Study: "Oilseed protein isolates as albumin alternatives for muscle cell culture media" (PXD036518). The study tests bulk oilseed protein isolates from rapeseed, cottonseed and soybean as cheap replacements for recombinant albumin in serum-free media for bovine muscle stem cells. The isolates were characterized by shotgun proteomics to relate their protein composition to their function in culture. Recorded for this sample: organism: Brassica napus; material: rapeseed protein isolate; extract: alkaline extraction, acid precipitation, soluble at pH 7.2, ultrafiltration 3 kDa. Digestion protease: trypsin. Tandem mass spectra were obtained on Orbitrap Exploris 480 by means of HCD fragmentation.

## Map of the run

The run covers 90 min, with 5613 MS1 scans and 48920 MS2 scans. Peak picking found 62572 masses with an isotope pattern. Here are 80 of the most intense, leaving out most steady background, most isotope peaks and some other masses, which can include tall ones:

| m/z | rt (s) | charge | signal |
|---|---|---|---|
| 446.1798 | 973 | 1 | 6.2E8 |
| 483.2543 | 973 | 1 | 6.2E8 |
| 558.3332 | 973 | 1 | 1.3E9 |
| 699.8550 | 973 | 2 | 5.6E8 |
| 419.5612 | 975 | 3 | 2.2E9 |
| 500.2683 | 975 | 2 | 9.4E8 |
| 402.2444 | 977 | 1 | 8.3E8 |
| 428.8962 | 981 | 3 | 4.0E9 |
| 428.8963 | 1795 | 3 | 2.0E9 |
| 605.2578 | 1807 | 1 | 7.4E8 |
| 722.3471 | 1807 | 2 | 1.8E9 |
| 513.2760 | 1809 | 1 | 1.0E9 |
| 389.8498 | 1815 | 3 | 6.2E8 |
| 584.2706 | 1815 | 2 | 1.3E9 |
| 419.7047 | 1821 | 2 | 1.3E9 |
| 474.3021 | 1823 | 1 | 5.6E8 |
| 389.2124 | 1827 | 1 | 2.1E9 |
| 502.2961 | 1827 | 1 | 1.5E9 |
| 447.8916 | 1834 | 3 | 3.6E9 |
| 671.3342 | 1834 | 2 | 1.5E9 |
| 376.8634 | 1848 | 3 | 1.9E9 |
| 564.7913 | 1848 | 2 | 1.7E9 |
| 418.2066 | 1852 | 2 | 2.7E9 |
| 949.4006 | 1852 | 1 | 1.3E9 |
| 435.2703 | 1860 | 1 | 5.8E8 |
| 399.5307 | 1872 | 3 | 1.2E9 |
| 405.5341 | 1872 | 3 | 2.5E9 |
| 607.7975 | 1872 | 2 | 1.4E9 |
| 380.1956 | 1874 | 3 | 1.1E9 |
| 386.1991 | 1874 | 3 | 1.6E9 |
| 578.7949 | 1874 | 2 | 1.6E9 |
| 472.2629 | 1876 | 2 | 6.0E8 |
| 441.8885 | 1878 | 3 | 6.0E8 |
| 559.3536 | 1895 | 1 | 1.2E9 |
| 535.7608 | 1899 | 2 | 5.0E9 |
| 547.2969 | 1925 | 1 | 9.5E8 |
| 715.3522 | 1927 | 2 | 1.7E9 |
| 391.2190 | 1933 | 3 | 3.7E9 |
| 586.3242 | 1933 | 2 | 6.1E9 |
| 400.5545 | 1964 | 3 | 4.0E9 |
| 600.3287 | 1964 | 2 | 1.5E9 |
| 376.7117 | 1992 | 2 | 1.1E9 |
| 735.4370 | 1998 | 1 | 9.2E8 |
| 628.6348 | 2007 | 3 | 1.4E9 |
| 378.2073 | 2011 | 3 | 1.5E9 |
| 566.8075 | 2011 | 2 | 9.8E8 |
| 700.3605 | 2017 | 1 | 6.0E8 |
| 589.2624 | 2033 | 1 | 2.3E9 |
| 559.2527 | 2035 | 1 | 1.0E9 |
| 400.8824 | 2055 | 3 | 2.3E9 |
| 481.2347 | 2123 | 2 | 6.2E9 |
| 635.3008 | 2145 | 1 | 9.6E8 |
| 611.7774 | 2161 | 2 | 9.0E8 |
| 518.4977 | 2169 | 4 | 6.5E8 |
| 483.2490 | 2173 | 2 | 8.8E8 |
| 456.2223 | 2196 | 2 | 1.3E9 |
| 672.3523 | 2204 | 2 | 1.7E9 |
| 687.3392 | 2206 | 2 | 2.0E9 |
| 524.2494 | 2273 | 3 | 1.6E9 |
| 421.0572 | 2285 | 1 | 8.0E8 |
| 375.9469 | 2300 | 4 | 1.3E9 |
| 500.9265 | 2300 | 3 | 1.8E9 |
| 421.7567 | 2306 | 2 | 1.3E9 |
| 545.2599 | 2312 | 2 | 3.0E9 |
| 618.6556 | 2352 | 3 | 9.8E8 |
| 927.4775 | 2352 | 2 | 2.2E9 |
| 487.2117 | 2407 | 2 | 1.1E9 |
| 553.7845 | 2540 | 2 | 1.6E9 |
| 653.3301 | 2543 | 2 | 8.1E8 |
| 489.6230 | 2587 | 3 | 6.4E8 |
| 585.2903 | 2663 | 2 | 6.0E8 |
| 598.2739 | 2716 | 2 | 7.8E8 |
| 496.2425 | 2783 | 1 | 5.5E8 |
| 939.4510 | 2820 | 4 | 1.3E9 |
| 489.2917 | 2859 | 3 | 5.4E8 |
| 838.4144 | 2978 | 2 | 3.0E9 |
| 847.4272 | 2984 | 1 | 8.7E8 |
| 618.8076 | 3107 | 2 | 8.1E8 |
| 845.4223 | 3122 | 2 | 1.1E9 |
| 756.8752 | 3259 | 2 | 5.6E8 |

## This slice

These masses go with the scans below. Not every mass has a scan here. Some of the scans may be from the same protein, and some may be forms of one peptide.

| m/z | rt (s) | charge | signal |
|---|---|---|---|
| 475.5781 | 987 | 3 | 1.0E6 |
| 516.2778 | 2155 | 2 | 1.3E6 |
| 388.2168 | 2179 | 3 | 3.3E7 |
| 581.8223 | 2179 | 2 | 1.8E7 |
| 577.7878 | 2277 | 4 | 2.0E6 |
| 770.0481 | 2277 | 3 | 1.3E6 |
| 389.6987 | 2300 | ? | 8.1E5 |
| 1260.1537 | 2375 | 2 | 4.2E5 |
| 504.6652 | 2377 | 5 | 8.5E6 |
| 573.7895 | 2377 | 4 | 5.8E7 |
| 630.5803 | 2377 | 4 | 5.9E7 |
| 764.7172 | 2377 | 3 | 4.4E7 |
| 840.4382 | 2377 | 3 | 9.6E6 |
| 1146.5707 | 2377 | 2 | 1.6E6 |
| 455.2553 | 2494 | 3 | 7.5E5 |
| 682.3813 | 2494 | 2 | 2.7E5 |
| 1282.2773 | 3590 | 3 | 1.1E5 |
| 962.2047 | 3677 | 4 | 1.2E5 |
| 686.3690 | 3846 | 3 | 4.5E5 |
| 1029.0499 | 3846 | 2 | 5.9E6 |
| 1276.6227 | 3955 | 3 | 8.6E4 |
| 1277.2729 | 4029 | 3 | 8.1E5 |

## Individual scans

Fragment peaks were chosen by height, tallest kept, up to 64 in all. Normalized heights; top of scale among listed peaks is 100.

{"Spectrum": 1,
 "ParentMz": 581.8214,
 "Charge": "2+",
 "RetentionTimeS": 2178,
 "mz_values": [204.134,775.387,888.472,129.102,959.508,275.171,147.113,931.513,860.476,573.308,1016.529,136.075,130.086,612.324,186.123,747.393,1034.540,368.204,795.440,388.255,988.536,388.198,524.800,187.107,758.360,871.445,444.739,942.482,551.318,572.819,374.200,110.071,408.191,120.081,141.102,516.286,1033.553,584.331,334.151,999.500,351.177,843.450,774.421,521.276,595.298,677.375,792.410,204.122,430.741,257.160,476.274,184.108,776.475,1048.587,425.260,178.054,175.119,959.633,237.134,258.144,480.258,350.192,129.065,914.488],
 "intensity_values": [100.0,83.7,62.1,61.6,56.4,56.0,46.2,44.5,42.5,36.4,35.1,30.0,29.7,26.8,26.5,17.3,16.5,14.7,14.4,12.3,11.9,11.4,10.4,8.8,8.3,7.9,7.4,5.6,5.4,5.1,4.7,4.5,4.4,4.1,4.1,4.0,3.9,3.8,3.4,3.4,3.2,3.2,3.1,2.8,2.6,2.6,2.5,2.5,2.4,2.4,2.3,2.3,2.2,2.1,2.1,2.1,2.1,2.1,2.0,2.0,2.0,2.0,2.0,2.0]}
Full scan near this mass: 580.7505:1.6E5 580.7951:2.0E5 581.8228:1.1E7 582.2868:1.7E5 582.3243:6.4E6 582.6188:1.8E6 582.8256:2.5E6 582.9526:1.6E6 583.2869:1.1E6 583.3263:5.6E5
Candidates, best first:
- NPRPFYLAGK (almost certain, 99%)
Interpreted peaks: 120.08 [immonium F] | 129.07 [AG internal] | 129.10 [y1-H2O] | 130.09 [y1-NH3] | 136.08 [immonium Y] | 147.11 [y1] | 184.11 [a2] | 186.12 [y2-H2O] | 187.11 [y2-NH3] | 204.13 [y2] | 257.16 [y3-H2O] | 258.14 [y3-NH3] | 275.17 [y3] | 350.19 [b3-H2O] | 351.18 [b3-NH3] | 368.20 [b3] | 388.20 [b6 2+] | 388.26 [y4] | 408.19 [PFY internal] | 444.74 [b7 2+] | 476.27 [y8 2+] | 480.26 [b8 2+] | 516.29 [y9-NH3 2+] | 521.28 [PFYL internal] | 524.80 [y9 2+] | 551.32 [y5] | 572.82 [parent-H2O 2+] | 573.31 [parent-NH3 2+] | 584.33 [a5] | 595.30 [b5-NH3] | 612.32 [b5] | 747.39 [a6] | 758.36 [b6-NH3] | 775.39 [b6] | 795.44 [y7] | 860.48 [a7] | 871.45 [b7-NH3] | 888.47 [b7] | 931.51 [a8] | 942.48 [b8-NH3] | 959.51 [b8] | 988.54 [a9] | 999.50 [b9-NH3] | 1016.53 [b9] | 1048.59 [y9]

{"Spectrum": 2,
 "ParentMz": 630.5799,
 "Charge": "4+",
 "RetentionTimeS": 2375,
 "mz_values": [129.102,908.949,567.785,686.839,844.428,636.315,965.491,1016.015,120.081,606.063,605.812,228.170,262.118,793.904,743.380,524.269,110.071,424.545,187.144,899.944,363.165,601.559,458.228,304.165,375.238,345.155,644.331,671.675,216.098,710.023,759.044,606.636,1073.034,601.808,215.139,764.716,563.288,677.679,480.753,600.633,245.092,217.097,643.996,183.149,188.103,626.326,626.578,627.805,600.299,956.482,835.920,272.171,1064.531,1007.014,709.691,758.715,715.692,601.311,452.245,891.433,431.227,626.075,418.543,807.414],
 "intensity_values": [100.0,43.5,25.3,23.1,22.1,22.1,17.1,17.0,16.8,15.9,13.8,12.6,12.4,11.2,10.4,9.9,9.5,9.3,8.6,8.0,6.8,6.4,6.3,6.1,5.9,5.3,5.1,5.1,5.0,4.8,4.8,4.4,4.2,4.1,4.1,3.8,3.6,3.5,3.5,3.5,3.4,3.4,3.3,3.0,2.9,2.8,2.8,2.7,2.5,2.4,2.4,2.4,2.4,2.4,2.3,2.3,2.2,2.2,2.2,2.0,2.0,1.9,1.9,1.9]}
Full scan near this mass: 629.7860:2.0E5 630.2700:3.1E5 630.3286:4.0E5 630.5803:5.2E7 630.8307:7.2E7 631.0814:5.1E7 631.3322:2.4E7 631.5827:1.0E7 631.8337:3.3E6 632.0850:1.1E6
Candidates, best first:
- VKFNTIETTLTHSSGPASYGRPR (almost certain, 99%)
Interpreted peaks: 110.07 [immonium H] | 120.08 [immonium F] | 187.14 [TI-CO internal] | 188.10 [NT-CO internal] | 215.14 [TI internal] | 216.10 [NT internal] | 228.17 [b2] | 262.12 [FN internal] | 272.17 [y2] | 345.16 [FNT-H2O internal] | 363.17 [FNT internal] | 375.24 [b3] | 424.55 [y12 3+] | 452.25 [y8 2+] | 458.23 [y13 3+] | 480.75 [y9 2+] | 524.27 [y10 2+] | 563.29 [y16 3+] | 567.79 [y11 2+] | 605.81 [y22 4+] | 606.06 [y22 4+ M+1] | 626.08 [parent-H2O 4+] | 626.33 [parent-NH3 4+] | 626.58 [parent-NH3 4+ M+1] | 627.81 [y12-NH3 2+] | 636.32 [y12 2+] | 644.00 [y18 3+] | 644.33 [y18 3+ M+1] | 677.68 [y19 3+] | 686.84 [y13 2+] | 715.69 [y20 3+] | 743.38 [y14 2+] | 764.72 [y21 3+] | 793.90 [y15 2+] | 807.41 [y22 3+] | 835.92 [y16-NH3 2+] | 844.43 [y16 2+] | 899.94 [y17-H2O 2+] | 908.95 [y17 2+] | 956.48 [y18-H2O 2+] | 965.49 [y18 2+] | 1007.01 [y19-H2O 2+] | 1016.02 [y19 2+] | 1064.53 [y20-NH3 2+] | 1073.03 [y20 2+]

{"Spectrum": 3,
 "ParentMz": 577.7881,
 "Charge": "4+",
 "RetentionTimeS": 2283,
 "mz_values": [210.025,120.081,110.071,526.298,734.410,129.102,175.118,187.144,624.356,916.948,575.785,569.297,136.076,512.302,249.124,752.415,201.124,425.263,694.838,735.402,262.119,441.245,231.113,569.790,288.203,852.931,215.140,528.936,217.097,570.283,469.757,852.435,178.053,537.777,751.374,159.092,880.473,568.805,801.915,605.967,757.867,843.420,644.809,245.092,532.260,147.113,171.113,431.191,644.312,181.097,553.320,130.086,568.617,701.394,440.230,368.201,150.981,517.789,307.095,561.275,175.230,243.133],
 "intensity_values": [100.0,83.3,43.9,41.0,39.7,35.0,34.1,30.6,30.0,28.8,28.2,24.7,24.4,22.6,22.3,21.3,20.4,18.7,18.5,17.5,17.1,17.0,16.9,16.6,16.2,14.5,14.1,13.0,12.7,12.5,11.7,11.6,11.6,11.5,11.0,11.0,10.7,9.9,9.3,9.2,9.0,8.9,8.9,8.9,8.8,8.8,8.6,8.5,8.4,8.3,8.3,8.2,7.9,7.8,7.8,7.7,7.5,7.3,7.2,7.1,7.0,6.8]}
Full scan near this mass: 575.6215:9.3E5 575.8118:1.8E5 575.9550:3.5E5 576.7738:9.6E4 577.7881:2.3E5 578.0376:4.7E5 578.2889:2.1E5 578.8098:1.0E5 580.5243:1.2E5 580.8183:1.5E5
Candidates, best first:
- FNTIETTLTHSSGP[+15.9949]ASYGRPR (more likely than not, 65%)
- anything else (less likely, 35%)
Interpreted peaks: 110.07 [immonium H] | 120.08 [immonium F] | 136.08 [immonium Y] | 175.12 [y1] | 245.09 [b2-NH3] | 262.12 [b2] | 368.20 [y6 2+] | 532.26 [y10 2+] | 568.62 [y16 3+] | 575.79 [y11 2+] | 644.31 [y12 2+] | 644.81 [y12 2+ M+1] | 694.84 [y13 2+] | 735.40 [y6] | 751.37 [y14 2+] | 801.92 [y15 2+] | 843.42 [y16-H2O 2+] | 852.44 [y16 2+] | 852.93 [y16 2+ M+1] | 916.95 [y17 2+]

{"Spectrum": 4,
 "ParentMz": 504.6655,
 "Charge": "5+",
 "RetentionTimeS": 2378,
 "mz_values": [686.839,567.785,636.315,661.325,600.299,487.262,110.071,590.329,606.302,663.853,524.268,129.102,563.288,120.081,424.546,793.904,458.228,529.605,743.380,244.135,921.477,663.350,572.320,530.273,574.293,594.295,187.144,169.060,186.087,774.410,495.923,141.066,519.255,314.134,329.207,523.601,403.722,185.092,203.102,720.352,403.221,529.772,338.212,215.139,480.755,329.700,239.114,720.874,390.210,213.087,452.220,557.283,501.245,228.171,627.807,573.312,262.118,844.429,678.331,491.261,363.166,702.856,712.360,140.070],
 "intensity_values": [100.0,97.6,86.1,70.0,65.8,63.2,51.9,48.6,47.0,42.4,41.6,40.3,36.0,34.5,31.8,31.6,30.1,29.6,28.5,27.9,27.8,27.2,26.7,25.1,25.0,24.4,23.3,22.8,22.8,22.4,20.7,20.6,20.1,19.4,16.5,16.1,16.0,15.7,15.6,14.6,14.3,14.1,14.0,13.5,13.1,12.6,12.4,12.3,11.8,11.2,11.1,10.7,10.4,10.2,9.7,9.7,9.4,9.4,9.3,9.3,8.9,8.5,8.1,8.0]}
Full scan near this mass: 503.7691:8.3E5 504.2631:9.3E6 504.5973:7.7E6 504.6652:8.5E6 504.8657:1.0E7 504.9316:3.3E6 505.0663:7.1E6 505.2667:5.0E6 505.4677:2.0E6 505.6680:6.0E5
Same neutral mass as scan 2, at another charge and at about the same time. The peaks in common include that scan's y12 2+, y12 3+, y13 2+, y13 3+, y14 2+, y15 2+, y16 2+ and y16 3+.
Candidates, best first:
- VKFNTIETTLTHSSGPASYGRPR (almost certain, 99%)
Interpreted peaks: 110.07 [immonium H] | 120.08 [immonium F] | 185.09 [TT-H2O internal] | 187.14 [TI-CO internal] | 203.10 [TT internal] | 215.14 [TI internal] | 228.17 [b2] | 239.11 [TH internal] | 262.12 [FN internal] | 363.17 [FNT internal] | 390.21 [KFN internal] | 424.55 [y12 3+] | 458.23 [y13 3+] | 480.76 [y9 2+] | 491.26 [KFNT internal] | 495.92 [y14 3+] | 524.27 [y10 2+] | 529.61 [y15 3+] | 563.29 [y16 3+] | 567.79 [y11 2+] | 572.32 [b5-H2O] | 590.33 [b5] | 606.30 [y17 3+] | 627.81 [y12-NH3 2+] | 636.32 [y12 2+] | 678.33 [y13-NH3 2+] | 686.84 [y13 2+] | 743.38 [y14 2+] | 793.90 [y15 2+] | 844.43 [y16 2+]

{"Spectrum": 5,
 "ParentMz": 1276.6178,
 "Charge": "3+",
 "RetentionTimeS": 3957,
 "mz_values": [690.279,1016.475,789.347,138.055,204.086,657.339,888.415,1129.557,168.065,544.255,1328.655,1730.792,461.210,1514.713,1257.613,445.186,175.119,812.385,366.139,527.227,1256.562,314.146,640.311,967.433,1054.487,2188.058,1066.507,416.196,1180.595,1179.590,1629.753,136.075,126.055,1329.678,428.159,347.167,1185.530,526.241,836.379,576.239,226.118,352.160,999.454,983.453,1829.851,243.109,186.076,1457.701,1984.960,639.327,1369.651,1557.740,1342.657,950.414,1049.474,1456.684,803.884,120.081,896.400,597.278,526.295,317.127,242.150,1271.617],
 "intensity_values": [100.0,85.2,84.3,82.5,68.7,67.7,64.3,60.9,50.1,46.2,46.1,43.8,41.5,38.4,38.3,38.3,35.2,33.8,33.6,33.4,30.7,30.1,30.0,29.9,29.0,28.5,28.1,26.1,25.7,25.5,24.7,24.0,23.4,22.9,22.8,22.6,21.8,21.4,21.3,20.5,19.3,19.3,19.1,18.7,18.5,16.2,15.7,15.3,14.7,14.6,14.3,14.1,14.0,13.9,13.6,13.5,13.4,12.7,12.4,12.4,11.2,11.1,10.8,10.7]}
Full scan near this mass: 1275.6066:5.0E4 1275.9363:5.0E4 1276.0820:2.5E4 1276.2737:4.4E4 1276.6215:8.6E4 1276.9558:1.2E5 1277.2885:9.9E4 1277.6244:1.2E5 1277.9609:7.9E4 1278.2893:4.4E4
Candidates, best first:
- QNAMVLPQWNANANAVLYVTDGEAQIQVVNDNGDR (almost certain, 99%)
Interpreted peaks: 136.08 [immonium Y] | 175.12 [y1] | 226.12 [PQ internal] | 242.15 [QI internal] | 243.11 [b2] | 314.15 [b3] | 317.13 [NAM internal] | 347.17 [y3] | 416.20 [NAMV internal] | 428.16 [b4-NH3] | 445.19 [b4] | 461.21 [y4] | 526.24 [b5-H2O] | 527.23 [b5-NH3] | 544.26 [b5] | 576.24 [y5] | 597.28 [PQWNA internal] | 639.33 [b6-H2O] | 640.31 [b6-NH3] | 657.34 [b6] | 690.28 [y6] | 789.35 [y7] | 888.42 [y8] | 999.45 [y9-NH3] | 1016.48 [y9] | 1129.56 [y10] | 1257.61 [y11] | 1328.66 [y12] | 1457.70 [y13] | 1514.71 [y14] | 1629.75 [y15] | 1730.79 [y16] | 1829.85 [y17] | 2188.06 [y20-NH3]

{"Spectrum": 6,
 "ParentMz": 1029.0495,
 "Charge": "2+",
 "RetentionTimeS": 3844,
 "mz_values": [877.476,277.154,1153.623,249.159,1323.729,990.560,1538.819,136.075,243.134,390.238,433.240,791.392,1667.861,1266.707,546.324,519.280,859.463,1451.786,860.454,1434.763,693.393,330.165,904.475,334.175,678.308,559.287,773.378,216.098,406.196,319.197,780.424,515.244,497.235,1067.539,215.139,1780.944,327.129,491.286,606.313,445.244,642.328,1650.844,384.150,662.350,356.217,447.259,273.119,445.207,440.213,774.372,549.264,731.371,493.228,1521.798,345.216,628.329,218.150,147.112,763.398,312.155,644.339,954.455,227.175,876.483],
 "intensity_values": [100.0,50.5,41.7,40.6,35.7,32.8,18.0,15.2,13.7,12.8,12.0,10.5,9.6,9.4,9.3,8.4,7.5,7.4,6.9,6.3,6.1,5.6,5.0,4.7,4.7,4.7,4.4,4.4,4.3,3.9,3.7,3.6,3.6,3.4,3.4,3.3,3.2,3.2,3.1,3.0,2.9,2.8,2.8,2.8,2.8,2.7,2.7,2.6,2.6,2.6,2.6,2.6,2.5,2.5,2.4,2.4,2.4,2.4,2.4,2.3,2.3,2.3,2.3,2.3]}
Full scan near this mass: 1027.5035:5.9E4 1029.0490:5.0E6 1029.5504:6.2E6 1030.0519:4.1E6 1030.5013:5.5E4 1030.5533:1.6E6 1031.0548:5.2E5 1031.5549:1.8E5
Candidates, best first:
- YIIESQGLYLPSFLNTAK (almost certain, 99%)
Interpreted peaks: 136.08 [immonium Y] | 147.11 [y1] | 215.14 [IE-CO internal] | 216.10 [SQ internal] | 218.15 [y2] | 227.18 [II internal] | 243.13 [IE internal] | 249.16 [a2] | 273.12 [SQG internal] | 277.15 [b2] | 312.16 [IES-H2O internal] | 319.20 [y3] | 330.17 [IES internal] | 334.18 [GLY internal] | 356.22 [IIE internal] | 390.24 [b3] | 433.24 [y4] | 445.24 [LPSF internal] | 447.26 [GLYL internal] | 491.29 [a4] | 519.28 [b4] | 546.32 [y5] | 559.29 [PSFLN internal] | 606.31 [b5] | 693.39 [y6] | 763.40 [y7-NH3] | 773.38 [b7-H2O] | 774.37 [b7-NH3] | 780.42 [y7] | 791.39 [b7] | 859.46 [y8-H2O] | 860.45 [y8-NH3] | 876.48 [a8] | 877.48 [y8] | 904.48 [b8] | 990.56 [y9] | 1067.54 [b9] | 1153.62 [y10] | 1266.71 [y11] | 1323.73 [y12] | 1434.76 [y13-NH3] | 1451.79 [y13] | 1521.80 [y14-NH3] | 1538.82 [y14] | 1650.84 [y15-NH3] | 1667.86 [y15] | 1780.94 [y16]

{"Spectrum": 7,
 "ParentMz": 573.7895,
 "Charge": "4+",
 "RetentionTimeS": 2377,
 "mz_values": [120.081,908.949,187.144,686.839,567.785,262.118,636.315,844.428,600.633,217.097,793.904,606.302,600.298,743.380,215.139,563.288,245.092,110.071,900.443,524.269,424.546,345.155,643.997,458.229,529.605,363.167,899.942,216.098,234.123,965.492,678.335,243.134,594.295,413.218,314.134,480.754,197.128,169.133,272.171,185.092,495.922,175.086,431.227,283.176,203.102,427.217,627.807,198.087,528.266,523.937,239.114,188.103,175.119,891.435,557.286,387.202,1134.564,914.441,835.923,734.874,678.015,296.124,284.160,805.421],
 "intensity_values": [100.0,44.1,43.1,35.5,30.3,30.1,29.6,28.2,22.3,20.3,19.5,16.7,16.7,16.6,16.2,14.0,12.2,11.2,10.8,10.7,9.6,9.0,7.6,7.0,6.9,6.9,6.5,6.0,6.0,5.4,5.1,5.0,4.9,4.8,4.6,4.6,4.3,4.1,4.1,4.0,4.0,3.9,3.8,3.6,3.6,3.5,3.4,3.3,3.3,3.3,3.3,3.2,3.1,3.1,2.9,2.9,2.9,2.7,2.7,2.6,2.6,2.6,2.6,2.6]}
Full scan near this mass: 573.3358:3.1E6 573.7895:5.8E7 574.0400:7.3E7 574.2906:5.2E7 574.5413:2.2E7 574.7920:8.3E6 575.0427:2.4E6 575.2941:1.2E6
Compared with scan 2, the neutral mass is about 227.16 Da lighter. The peaks in common include scan 2's y13 3+, y14 2+, y15 2+, y16 2+, y16 3+, y17 2+, y18 2+ and y18 3+.
Candidates, best first:
- FNTIETTLTHSSGPASYGRPR (almost certain, 99%)
Interpreted peaks: 110.07 [immonium H] | 120.08 [immonium F] | 175.12 [y1] | 185.09 [TT-H2O internal] | 187.14 [TI-CO internal] | 188.10 [NT-CO internal] | 197.13 [TI-H2O internal] | 198.09 [NT-H2O internal] | 203.10 [TT internal] | 215.14 [TI internal] | 216.10 [NT internal] | 234.12 [a2] | 239.11 [TH internal] | 243.13 [IE internal] | 245.09 [b2-NH3] | 262.12 [b2] | 272.17 [y2] | 345.16 [b3-H2O] | 363.17 [b3] | 424.55 [y12 3+] | 458.23 [y13 3+] | 480.75 [y9 2+] | 495.92 [y14 3+] | 524.27 [y10 2+] | 529.61 [y15 3+] | 563.29 [y16 3+] | 567.79 [y11 2+] | 606.30 [y17 3+] | 627.81 [y12-NH3 2+] | 636.32 [y12 2+] | 644.00 [y18 3+] | 686.84 [y13 2+] | 734.87 [y14-NH3 2+] | 743.38 [y14 2+] | 793.90 [y15 2+] | 835.92 [y16-NH3 2+] | 844.43 [y16 2+] | 899.94 [y17-H2O 2+] | 900.44 [y17-NH3 2+] | 908.95 [y17 2+] | 965.49 [y18 2+] | 1134.56 [y11]

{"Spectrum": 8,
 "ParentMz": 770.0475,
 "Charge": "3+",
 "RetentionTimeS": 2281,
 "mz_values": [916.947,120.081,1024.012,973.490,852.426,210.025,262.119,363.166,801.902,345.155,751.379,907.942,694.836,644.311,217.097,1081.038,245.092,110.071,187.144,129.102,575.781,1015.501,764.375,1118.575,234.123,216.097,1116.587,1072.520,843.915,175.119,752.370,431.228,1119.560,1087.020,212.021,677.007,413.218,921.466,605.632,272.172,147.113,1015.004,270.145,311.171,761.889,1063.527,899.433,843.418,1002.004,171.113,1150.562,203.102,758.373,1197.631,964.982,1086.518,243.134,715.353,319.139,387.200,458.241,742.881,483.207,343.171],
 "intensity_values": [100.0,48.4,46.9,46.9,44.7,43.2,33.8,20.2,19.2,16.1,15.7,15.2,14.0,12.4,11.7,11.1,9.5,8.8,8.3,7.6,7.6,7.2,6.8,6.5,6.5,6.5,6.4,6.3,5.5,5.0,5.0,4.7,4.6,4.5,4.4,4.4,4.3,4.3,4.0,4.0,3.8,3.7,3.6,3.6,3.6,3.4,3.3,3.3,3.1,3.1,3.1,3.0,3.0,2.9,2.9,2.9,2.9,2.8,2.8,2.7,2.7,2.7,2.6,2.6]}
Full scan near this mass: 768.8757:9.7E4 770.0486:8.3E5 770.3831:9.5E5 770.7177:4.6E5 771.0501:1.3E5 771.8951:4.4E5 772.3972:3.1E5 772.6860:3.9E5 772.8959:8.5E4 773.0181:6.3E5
Relative to scan 7, this peptide measures about 15.99 Da heavier. Recurring here: that scan's b2, b3, y1 and y2. Shifted by that mass, divided by the ion's charge: that scan's y11 to 1150.56, y11 2+ to 575.78, y12 2+ to 644.31, y13 2+ to 694.84, y14 2+ to 751.38.
Candidates, best first:
- FNTIETTLTHSSGP[+15.9949]ASYGRPR (more likely than not, 70%)
- anything else (less likely, 30%)
Interpreted peaks: 110.07 [immonium H] | 120.08 [immonium F] | 175.12 [y1] | 203.10 [TT internal] | 216.10 [NT internal] | 234.12 [a2] | 243.13 [IE internal] | 245.09 [b2-NH3] | 262.12 [b2] | 272.17 [y2] | 345.16 [b3-H2O] | 363.17 [b3] | 458.24 [b4-H2O] | 575.78 [y11 2+] | 644.31 [y12 2+] | 694.84 [y13 2+] | 751.38 [y14 2+] | 764.38 [parent-NH3 3+] | 801.90 [y15 2+] | 843.42 [y16-H2O 2+] | 843.92 [y16-NH3 2+] | 852.43 [y16 2+] | 907.94 [y17-H2O 2+] | 916.95 [y17 2+] | 964.98 [y18-NH3 2+] | 973.49 [y18 2+] | 1015.00 [y19-H2O 2+] | 1015.50 [y19-NH3 2+] | 1024.01 [y19 2+] | 1063.53 [y10] | 1072.52 [y20-NH3 2+] | 1081.04 [y20 2+] | 1150.56 [y11]

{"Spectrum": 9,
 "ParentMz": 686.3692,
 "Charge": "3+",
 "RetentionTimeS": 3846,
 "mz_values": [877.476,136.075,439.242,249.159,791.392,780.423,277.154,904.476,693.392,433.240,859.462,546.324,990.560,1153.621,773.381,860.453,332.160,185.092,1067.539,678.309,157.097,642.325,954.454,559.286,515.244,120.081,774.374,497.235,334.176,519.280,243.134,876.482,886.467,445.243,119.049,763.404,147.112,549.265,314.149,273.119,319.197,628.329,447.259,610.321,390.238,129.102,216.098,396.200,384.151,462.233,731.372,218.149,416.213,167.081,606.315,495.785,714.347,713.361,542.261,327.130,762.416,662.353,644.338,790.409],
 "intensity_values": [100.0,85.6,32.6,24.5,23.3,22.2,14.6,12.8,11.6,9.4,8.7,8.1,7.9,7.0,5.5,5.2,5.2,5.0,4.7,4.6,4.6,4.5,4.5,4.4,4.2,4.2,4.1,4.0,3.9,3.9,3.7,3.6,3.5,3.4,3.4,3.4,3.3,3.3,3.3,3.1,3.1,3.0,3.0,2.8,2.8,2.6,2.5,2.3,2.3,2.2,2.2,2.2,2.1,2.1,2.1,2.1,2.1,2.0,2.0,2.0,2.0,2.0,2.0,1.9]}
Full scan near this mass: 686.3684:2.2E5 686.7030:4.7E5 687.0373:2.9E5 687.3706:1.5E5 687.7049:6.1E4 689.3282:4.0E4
The same neutral mass as scan 6, in a different charge state and at about the same time. Recurring here: that scan's y3, y4, y5, y6, y7, y8, y9 and y10.
Candidates, best first:
- YIIESQGLYLPSFLNTAK (almost certain, 99%)
Interpreted peaks: 120.08 [immonium F] | 129.10 [y1-H2O] | 136.08 [immonium Y] | 147.11 [y1] | 157.10 [PS-CO internal] | 167.08 [PS-H2O internal] | 185.09 [PS internal] | 216.10 [SQ internal] | 218.15 [y2] | 243.13 [IE internal] | 249.16 [a2] | 273.12 [SQG internal] | 277.15 [b2] | 314.15 [PSF-H2O internal] | 319.20 [y3] | 332.16 [PSF internal] | 334.18 [GLY internal] | 390.24 [b3] | 416.21 [y4-NH3] | 433.24 [y4] | 439.24 [y8 2+] | 445.24 [LPSF internal] | 447.26 [GLYL internal] | 462.23 [QGLY internal] | 495.79 [y9 2+] | 519.28 [b4] | 546.32 [y5] | 559.29 [PSFLN internal] | 606.32 [b5] | 693.39 [y6] | 762.42 [y7-H2O] | 763.40 [y7-NH3] | 773.38 [b7-H2O] | 780.42 [y7] | 791.39 [b7] | 859.46 [y8-H2O] | 860.45 [y8-NH3] | 876.48 [a8] | 877.48 [y8] | 886.47 [b8-H2O] | 904.48 [b8] | 990.56 [y9] | 1067.54 [b9] | 1153.62 [y10]

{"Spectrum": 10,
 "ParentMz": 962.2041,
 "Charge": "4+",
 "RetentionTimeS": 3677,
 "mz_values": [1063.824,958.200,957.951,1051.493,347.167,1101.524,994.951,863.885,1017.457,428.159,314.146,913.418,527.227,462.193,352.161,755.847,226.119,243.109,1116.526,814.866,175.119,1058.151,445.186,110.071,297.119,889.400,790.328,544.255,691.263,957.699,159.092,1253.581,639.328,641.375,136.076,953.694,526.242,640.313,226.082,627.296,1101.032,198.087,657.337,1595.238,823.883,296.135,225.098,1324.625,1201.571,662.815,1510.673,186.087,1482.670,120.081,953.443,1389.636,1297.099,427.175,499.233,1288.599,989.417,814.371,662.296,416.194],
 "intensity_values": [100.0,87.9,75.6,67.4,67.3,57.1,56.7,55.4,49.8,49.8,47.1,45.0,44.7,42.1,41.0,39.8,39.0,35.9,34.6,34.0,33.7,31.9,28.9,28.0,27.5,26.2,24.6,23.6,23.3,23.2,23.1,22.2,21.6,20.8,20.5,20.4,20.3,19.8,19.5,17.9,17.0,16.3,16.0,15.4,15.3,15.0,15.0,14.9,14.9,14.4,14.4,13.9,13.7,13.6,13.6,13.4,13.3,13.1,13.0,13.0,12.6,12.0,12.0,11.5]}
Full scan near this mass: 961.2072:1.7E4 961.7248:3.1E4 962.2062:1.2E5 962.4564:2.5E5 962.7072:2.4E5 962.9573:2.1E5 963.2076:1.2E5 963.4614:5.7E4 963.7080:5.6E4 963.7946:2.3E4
Against scan 5, this peptide measures about 17.96 Da heavier. The peaks in common include scan 5's b2, b3, b4, b5, b6, y1 and y3.
Candidates, best first:
- QNAMVLPQW[+15.9949]NANANAVLYVTDGEAQ[+0.9840]IQVVNDN[+0.9840]GDR (more likely than not, 75%)
- QNAMVLP[+15.9949]QWNANANAVLYVTDGEAQ[+0.9840]IQVVNDN[+0.9840]GDR (less likely, 15%)
The fragments leave the site open.
Interpreted peaks, assuming the first: 136.08 [immonium Y] | 159.09 [immonium W] | 175.12 [y1] | 186.09 [NA internal] | 225.10 [b2-H2O] | 226.08 [b2-NH3] | 226.12 [PQ internal] | 243.11 [b2] | 296.14 [b3-H2O] | 297.12 [b3-NH3] | 314.15 [b3] | 347.17 [y3] | 416.19 [NAMV internal] | 427.18 [b4-H2O] | 428.16 [b4-NH3] | 445.19 [b4] | 462.19 [y4] | 526.24 [b5-H2O] | 527.23 [b5-NH3] | 544.26 [b5] | 639.33 [b6-H2O] | 640.31 [b6-NH3] | 657.34 [b6] | 691.26 [y6] | 790.33 [y7] | 889.40 [y8] | 957.70 [parent-H2O 4+] | 957.95 [parent-NH3 4+] | 958.20 [parent-NH3 4+ M+1] | 1017.46 [y9] | 1324.63 [y25 2+] | 1482.67 [y27 2+] | 1595.24 [y29 2+]

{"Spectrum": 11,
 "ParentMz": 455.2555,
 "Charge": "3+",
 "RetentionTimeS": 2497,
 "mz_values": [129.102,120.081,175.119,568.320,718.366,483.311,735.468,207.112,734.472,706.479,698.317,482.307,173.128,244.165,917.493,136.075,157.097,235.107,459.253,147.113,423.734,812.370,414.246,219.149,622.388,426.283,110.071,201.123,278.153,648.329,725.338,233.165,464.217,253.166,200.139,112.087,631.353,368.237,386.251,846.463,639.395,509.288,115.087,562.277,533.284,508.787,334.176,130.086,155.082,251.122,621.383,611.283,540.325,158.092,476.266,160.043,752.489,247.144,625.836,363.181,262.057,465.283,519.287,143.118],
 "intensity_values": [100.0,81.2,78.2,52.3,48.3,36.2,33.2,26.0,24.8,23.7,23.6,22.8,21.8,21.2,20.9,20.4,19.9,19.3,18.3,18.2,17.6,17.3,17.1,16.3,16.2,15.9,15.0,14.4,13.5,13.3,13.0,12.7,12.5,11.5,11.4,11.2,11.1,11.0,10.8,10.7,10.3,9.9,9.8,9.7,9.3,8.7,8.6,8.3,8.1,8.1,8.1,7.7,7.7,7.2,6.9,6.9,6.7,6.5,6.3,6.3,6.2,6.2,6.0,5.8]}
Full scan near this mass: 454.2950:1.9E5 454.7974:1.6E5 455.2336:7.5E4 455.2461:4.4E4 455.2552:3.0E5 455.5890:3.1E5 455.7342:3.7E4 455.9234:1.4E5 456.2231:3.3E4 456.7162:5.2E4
Candidates, best first:
- LSFVAKGQGLMGR (almost certain, 99%)
Interpreted peaks: 112.09 [immonium R-NH3] | 120.08 [immonium F] | 158.09 [y1-NH3] | 173.13 [a2] | 175.12 [y1] | 201.12 [b2] | 334.18 [SFV internal] | 363.18 [y3] | 423.73 [y8 2+] | 459.25 [y9 2+] | 476.27 [y4] | 508.79 [y10 2+] | 509.29 [y10 2+ M+1] | 533.28 [y5] | 625.84 [y12 2+] | 718.37 [y7] | 846.46 [y8] | 917.49 [y9]

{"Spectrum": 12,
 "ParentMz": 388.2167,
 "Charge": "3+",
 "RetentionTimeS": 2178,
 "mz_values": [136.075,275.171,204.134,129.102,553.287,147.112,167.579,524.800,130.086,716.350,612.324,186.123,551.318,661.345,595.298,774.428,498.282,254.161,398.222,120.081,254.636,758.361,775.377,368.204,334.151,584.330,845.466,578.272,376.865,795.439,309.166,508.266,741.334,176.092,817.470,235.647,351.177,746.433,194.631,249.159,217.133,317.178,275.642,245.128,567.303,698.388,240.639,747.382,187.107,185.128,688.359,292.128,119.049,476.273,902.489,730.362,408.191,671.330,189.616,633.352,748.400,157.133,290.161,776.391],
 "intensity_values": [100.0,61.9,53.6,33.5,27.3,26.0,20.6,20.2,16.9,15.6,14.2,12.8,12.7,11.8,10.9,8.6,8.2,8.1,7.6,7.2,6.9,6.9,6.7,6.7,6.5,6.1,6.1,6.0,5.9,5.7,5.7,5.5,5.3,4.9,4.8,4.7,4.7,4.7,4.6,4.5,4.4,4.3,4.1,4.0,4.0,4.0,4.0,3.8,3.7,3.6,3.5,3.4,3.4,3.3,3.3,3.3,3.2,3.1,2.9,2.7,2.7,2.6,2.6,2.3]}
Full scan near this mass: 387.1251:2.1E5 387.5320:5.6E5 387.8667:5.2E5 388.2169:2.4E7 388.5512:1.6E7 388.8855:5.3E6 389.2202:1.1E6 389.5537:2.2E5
The same neutral mass as scan 1, in a different charge state and at about the same time. The peaks in common include scan 1's b5, y1, y2, y3, y5, y7, y8 2+ and y9 2+.
Candidates, best first:
- NPRPFYLAGK (almost certain, 99%)
Interpreted peaks: 120.08 [immonium F] | 129.10 [y1-H2O] | 130.09 [y1-NH3] | 136.08 [immonium Y] | 147.11 [y1] | 157.13 [LA-CO internal] | 176.09 [b3-NH3 2+] | 185.13 [LA internal] | 186.12 [y2-H2O] | 187.11 [y2-NH3] | 194.63 [y4 2+] | 204.13 [y2] | 217.13 [PF-CO internal] | 245.13 [PF internal] | 254.16 [PR internal] | 275.17 [y3] | 351.18 [b3-NH3] | 368.20 [b3] | 398.22 [y7 2+] | 408.19 [PFY internal] | 476.27 [y8 2+] | 498.28 [PRPF internal] | 524.80 [y9 2+] | 551.32 [y5] | 584.33 [a5] | 595.30 [b5-NH3] | 612.32 [b5] | 661.35 [PRPFY internal] | 698.39 [y6] | 758.36 [b6-NH3] | 774.43 [PRPFYL internal] | 795.44 [y7]

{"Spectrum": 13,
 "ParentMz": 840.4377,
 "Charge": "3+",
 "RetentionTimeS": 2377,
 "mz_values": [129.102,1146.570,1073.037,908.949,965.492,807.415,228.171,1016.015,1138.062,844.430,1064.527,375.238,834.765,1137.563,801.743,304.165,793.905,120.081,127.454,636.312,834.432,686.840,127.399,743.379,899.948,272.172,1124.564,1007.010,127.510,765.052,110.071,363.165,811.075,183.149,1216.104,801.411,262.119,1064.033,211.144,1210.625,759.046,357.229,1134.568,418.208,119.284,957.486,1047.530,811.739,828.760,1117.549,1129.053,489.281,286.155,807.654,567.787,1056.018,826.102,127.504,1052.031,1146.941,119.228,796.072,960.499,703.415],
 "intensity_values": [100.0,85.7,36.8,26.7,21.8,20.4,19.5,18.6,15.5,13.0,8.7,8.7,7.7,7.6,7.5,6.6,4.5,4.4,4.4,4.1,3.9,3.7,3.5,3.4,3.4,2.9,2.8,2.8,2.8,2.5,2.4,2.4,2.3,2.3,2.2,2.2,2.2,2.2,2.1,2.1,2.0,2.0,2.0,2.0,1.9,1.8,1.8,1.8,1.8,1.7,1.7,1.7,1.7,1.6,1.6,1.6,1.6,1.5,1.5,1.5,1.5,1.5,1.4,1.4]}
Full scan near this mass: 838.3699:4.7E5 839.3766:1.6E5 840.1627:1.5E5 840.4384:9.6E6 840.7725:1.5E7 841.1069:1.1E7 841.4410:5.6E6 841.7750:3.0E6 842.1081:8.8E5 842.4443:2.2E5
The same neutral mass as scan 4, in a different charge state and at about the same time. Recurring here: that scan's b2, y11 2+, y12 2+, y13 2+, y14 2+, y15 2+ and y16 2+.
Candidates, best first:
- VKFNTIETTLTHSSGPASYGRPR (almost certain, 99%)
Interpreted peaks: 110.07 [immonium H] | 120.08 [immonium F] | 211.14 [b2-NH3] | 228.17 [b2] | 262.12 [FN internal] | 272.17 [y2] | 357.23 [b3-H2O] | 363.17 [FNT internal] | 375.24 [b3] | 489.28 [b4] | 567.79 [y11 2+] | 636.31 [y12 2+] | 686.84 [y13 2+] | 703.42 [b6] | 743.38 [y14 2+] | 793.91 [y15 2+] | 807.42 [y22 3+] | 834.43 [parent-H2O 3+] | 834.77 [parent-NH3 3+] | 844.43 [y16 2+] | 899.95 [y17-H2O 2+] | 908.95 [y17 2+] | 960.50 [y9] | 965.49 [y18 2+] | 1007.01 [y19-H2O 2+] | 1016.02 [y19 2+] | 1047.53 [y10] | 1064.03 [y20-H2O 2+] | 1064.53 [y20-NH3 2+] | 1073.04 [y20 2+] | 1124.56 [b21 2+] | 1134.57 [y11] | 1137.56 [y21-H2O 2+] | 1138.06 [y21-NH3 2+] | 1146.57 [y21 2+] | 1210.63 [y22 2+]

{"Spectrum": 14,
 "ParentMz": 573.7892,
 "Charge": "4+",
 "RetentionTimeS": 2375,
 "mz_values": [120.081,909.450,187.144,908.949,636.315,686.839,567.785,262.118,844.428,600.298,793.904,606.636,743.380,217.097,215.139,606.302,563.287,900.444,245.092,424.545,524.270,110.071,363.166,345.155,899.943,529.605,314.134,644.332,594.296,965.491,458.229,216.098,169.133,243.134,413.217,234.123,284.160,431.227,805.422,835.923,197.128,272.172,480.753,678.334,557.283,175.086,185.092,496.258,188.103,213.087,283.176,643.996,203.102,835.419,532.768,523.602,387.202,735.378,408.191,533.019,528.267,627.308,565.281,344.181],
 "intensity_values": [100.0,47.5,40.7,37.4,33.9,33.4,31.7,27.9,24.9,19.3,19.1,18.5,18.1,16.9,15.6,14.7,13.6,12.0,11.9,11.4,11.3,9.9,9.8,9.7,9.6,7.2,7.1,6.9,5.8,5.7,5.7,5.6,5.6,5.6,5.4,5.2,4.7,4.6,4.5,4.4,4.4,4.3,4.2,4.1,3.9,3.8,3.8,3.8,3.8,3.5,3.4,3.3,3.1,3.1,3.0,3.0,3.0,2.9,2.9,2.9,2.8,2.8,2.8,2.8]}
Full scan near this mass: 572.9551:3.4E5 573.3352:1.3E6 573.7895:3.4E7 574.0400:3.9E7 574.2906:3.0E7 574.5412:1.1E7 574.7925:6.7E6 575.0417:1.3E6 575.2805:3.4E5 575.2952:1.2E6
Same precursor as scan 7 and at about the same time. The peaks in common include scan 7's y15 2+, y15 3+, y16 2+, y16 3+, y17 2+, y17 3+, y18 2+ and y18 3+.
Candidates, best first:
- FNTIETTLTHSSGPASYGRPR (almost certain, 99%)
Interpreted peaks: 110.07 [immonium H] | 120.08 [immonium F] | 185.09 [TT-H2O internal] | 187.14 [TI-CO internal] | 188.10 [NT-CO internal] | 197.13 [TI-H2O internal] | 203.10 [TT internal] | 215.14 [TI internal] | 216.10 [NT internal] | 234.12 [a2] | 243.13 [IE internal] | 245.09 [b2-NH3] | 262.12 [b2] | 272.17 [y2] | 344.18 [TIE internal] | 345.16 [b3-H2O] | 363.17 [b3] | 424.55 [y12 3+] | 458.23 [y13 3+] | 480.75 [y9 2+] | 524.27 [y10 2+] | 529.61 [y15 3+] | 563.29 [y16 3+] | 567.79 [y11 2+] | 606.30 [y17 3+] | 606.64 [y17 3+ M+1] | 627.31 [y12-H2O 2+] | 636.32 [y12 2+] | 644.00 [y18 3+] | 644.33 [y18 3+ M+1] | 686.84 [y13 2+] | 743.38 [y14 2+] | 793.90 [y15 2+] | 835.42 [y16-H2O 2+] | 835.92 [y16-H2O 2+ M+1] | 844.43 [y16 2+] | 899.94 [y17-H2O 2+] | 900.44 [y17-NH3 2+] | 908.95 [y17 2+] | 909.45 [y17 2+ M+1] | 965.49 [y18 2+]

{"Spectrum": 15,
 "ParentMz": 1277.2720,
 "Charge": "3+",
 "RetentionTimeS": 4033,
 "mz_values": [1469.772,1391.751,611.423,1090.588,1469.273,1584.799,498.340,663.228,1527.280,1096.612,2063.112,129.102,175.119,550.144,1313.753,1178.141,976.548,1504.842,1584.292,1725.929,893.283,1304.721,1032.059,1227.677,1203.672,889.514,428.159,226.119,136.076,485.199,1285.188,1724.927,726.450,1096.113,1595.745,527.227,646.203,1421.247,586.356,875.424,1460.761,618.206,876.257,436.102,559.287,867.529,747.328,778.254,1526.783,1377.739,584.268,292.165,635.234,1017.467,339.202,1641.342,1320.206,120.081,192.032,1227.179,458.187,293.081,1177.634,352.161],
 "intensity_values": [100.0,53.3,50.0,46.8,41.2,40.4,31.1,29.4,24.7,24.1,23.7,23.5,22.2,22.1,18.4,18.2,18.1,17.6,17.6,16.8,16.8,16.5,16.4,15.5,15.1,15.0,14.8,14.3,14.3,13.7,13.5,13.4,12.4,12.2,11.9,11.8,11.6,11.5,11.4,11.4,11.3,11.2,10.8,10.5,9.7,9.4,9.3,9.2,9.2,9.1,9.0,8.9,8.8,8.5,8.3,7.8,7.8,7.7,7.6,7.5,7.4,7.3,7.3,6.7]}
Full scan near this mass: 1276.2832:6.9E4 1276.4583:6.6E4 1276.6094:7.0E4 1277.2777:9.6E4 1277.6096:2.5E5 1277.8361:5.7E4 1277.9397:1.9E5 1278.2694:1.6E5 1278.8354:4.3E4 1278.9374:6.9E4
Candidates, best first: unidentified

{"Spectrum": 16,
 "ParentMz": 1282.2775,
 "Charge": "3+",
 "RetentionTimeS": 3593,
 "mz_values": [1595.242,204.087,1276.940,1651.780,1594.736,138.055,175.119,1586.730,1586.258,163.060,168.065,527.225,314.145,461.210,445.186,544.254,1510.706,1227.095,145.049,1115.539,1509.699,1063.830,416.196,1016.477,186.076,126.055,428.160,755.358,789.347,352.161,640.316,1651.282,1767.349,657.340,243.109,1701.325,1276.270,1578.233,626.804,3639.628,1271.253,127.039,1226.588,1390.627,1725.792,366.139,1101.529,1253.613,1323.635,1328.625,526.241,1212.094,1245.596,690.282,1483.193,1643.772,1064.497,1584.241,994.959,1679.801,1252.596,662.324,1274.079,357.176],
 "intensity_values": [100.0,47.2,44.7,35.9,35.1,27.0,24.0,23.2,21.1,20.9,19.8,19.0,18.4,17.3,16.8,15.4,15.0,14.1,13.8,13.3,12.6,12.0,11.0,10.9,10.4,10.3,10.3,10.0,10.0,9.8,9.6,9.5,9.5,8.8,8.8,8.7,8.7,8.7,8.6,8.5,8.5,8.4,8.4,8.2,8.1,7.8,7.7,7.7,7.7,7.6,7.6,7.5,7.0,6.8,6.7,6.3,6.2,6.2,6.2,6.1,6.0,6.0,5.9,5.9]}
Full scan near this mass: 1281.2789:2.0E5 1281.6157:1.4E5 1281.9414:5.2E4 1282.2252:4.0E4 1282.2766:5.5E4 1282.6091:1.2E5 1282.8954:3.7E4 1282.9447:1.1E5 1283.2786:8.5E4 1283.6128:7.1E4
Candidates, best first:
- QNAMVLPQW[+15.9949]NANANAVLYVTDGEAQIQVVNDNGDR via the M+1 peak (more likely than not, 75%)
- QNAMVLP[+15.9949]QWNANANAVLYVTDGEAQIQVVNDNGDR via the M+1 peak (less likely, 15%)
The fragments leave the site open.
Interpreted peaks, assuming the first: 175.12 [y1] | 243.11 [b2] | 314.15 [b3] | 416.20 [NAMV internal] | 428.16 [b4-NH3] | 445.19 [b4] | 461.21 [y4] | 526.24 [b5-H2O] | 527.23 [b5-NH3] | 544.25 [b5] | 640.32 [b6-NH3] | 657.34 [b6] | 690.28 [y6] | 789.35 [y7] | 1016.48 [y9] | 1276.27 [parent-NH3 3+] | 1323.64 [y25 2+]

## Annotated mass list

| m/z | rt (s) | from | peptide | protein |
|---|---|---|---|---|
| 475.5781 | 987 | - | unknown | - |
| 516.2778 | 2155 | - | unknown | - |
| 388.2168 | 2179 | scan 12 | NPRPFYLAGK | a variant or close relative of CRUA |
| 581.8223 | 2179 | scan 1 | NPRPFYLAGK | a variant or close relative of CRUA |
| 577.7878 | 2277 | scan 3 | FNTIETTLTHSSGP[+15.9949]ASYGRPR (uncertain) | a variant or close relative of CRUA, if the peptide is right |
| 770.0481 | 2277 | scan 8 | FNTIETTLTHSSGP[+15.9949]ASYGRPR (uncertain) | a variant or close relative of CRUA, if the peptide is right |
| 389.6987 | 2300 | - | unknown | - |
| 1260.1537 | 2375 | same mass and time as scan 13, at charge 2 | VKFNTIETTLTHSSGPASYGRPR | a variant or close relative of CRUA |
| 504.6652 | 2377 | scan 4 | VKFNTIETTLTHSSGPASYGRPR | a variant or close relative of CRUA |
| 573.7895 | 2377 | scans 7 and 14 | FNTIETTLTHSSGPASYGRPR | a variant or close relative of CRUA |
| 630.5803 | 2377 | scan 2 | VKFNTIETTLTHSSGPASYGRPR | a variant or close relative of CRUA |
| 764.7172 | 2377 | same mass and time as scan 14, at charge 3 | FNTIETTLTHSSGPASYGRPR | a variant or close relative of CRUA |
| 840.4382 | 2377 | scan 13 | VKFNTIETTLTHSSGPASYGRPR | a variant or close relative of CRUA |
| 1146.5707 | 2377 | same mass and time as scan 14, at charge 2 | FNTIETTLTHSSGPASYGRPR | a variant or close relative of CRUA |
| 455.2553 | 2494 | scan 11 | LSFVAKGQGLMGR | a variant or close relative of CRUA |
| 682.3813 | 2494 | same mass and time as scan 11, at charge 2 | LSFVAKGQGLMGR | a variant or close relative of CRUA |
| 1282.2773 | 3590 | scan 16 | QNAMVLPQW[+15.9949]NANANAVLYVTDGEAQIQVVNDNGDR via the M+1 peak (site uncertain) | a variant or close relative of CRUA |
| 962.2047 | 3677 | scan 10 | QNAMVLPQW[+15.9949]NANANAVLYVTDGEAQ[+0.9840]IQVVNDN[+0.9840]GDR (site uncertain) | a variant or close relative of CRUA |
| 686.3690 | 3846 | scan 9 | YIIESQGLYLPSFLNTAK | a variant or close relative of CRUA |
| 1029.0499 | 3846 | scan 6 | YIIESQGLYLPSFLNTAK | a variant or close relative of CRUA |
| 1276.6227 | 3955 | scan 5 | QNAMVLPQWNANANAVLYVTDGEAQIQVVNDNGDR | a variant or close relative of CRUA |
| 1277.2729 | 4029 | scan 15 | unknown | - |

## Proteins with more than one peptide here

- Scans 1, 2, 4, 5, 6, 7, 9, 10, 11, 12, 13, 14 and 16: 6 peptides of Cruciferin (CRUA, P11090) or of its close relatives. Scans 3 and 8 may belong here too.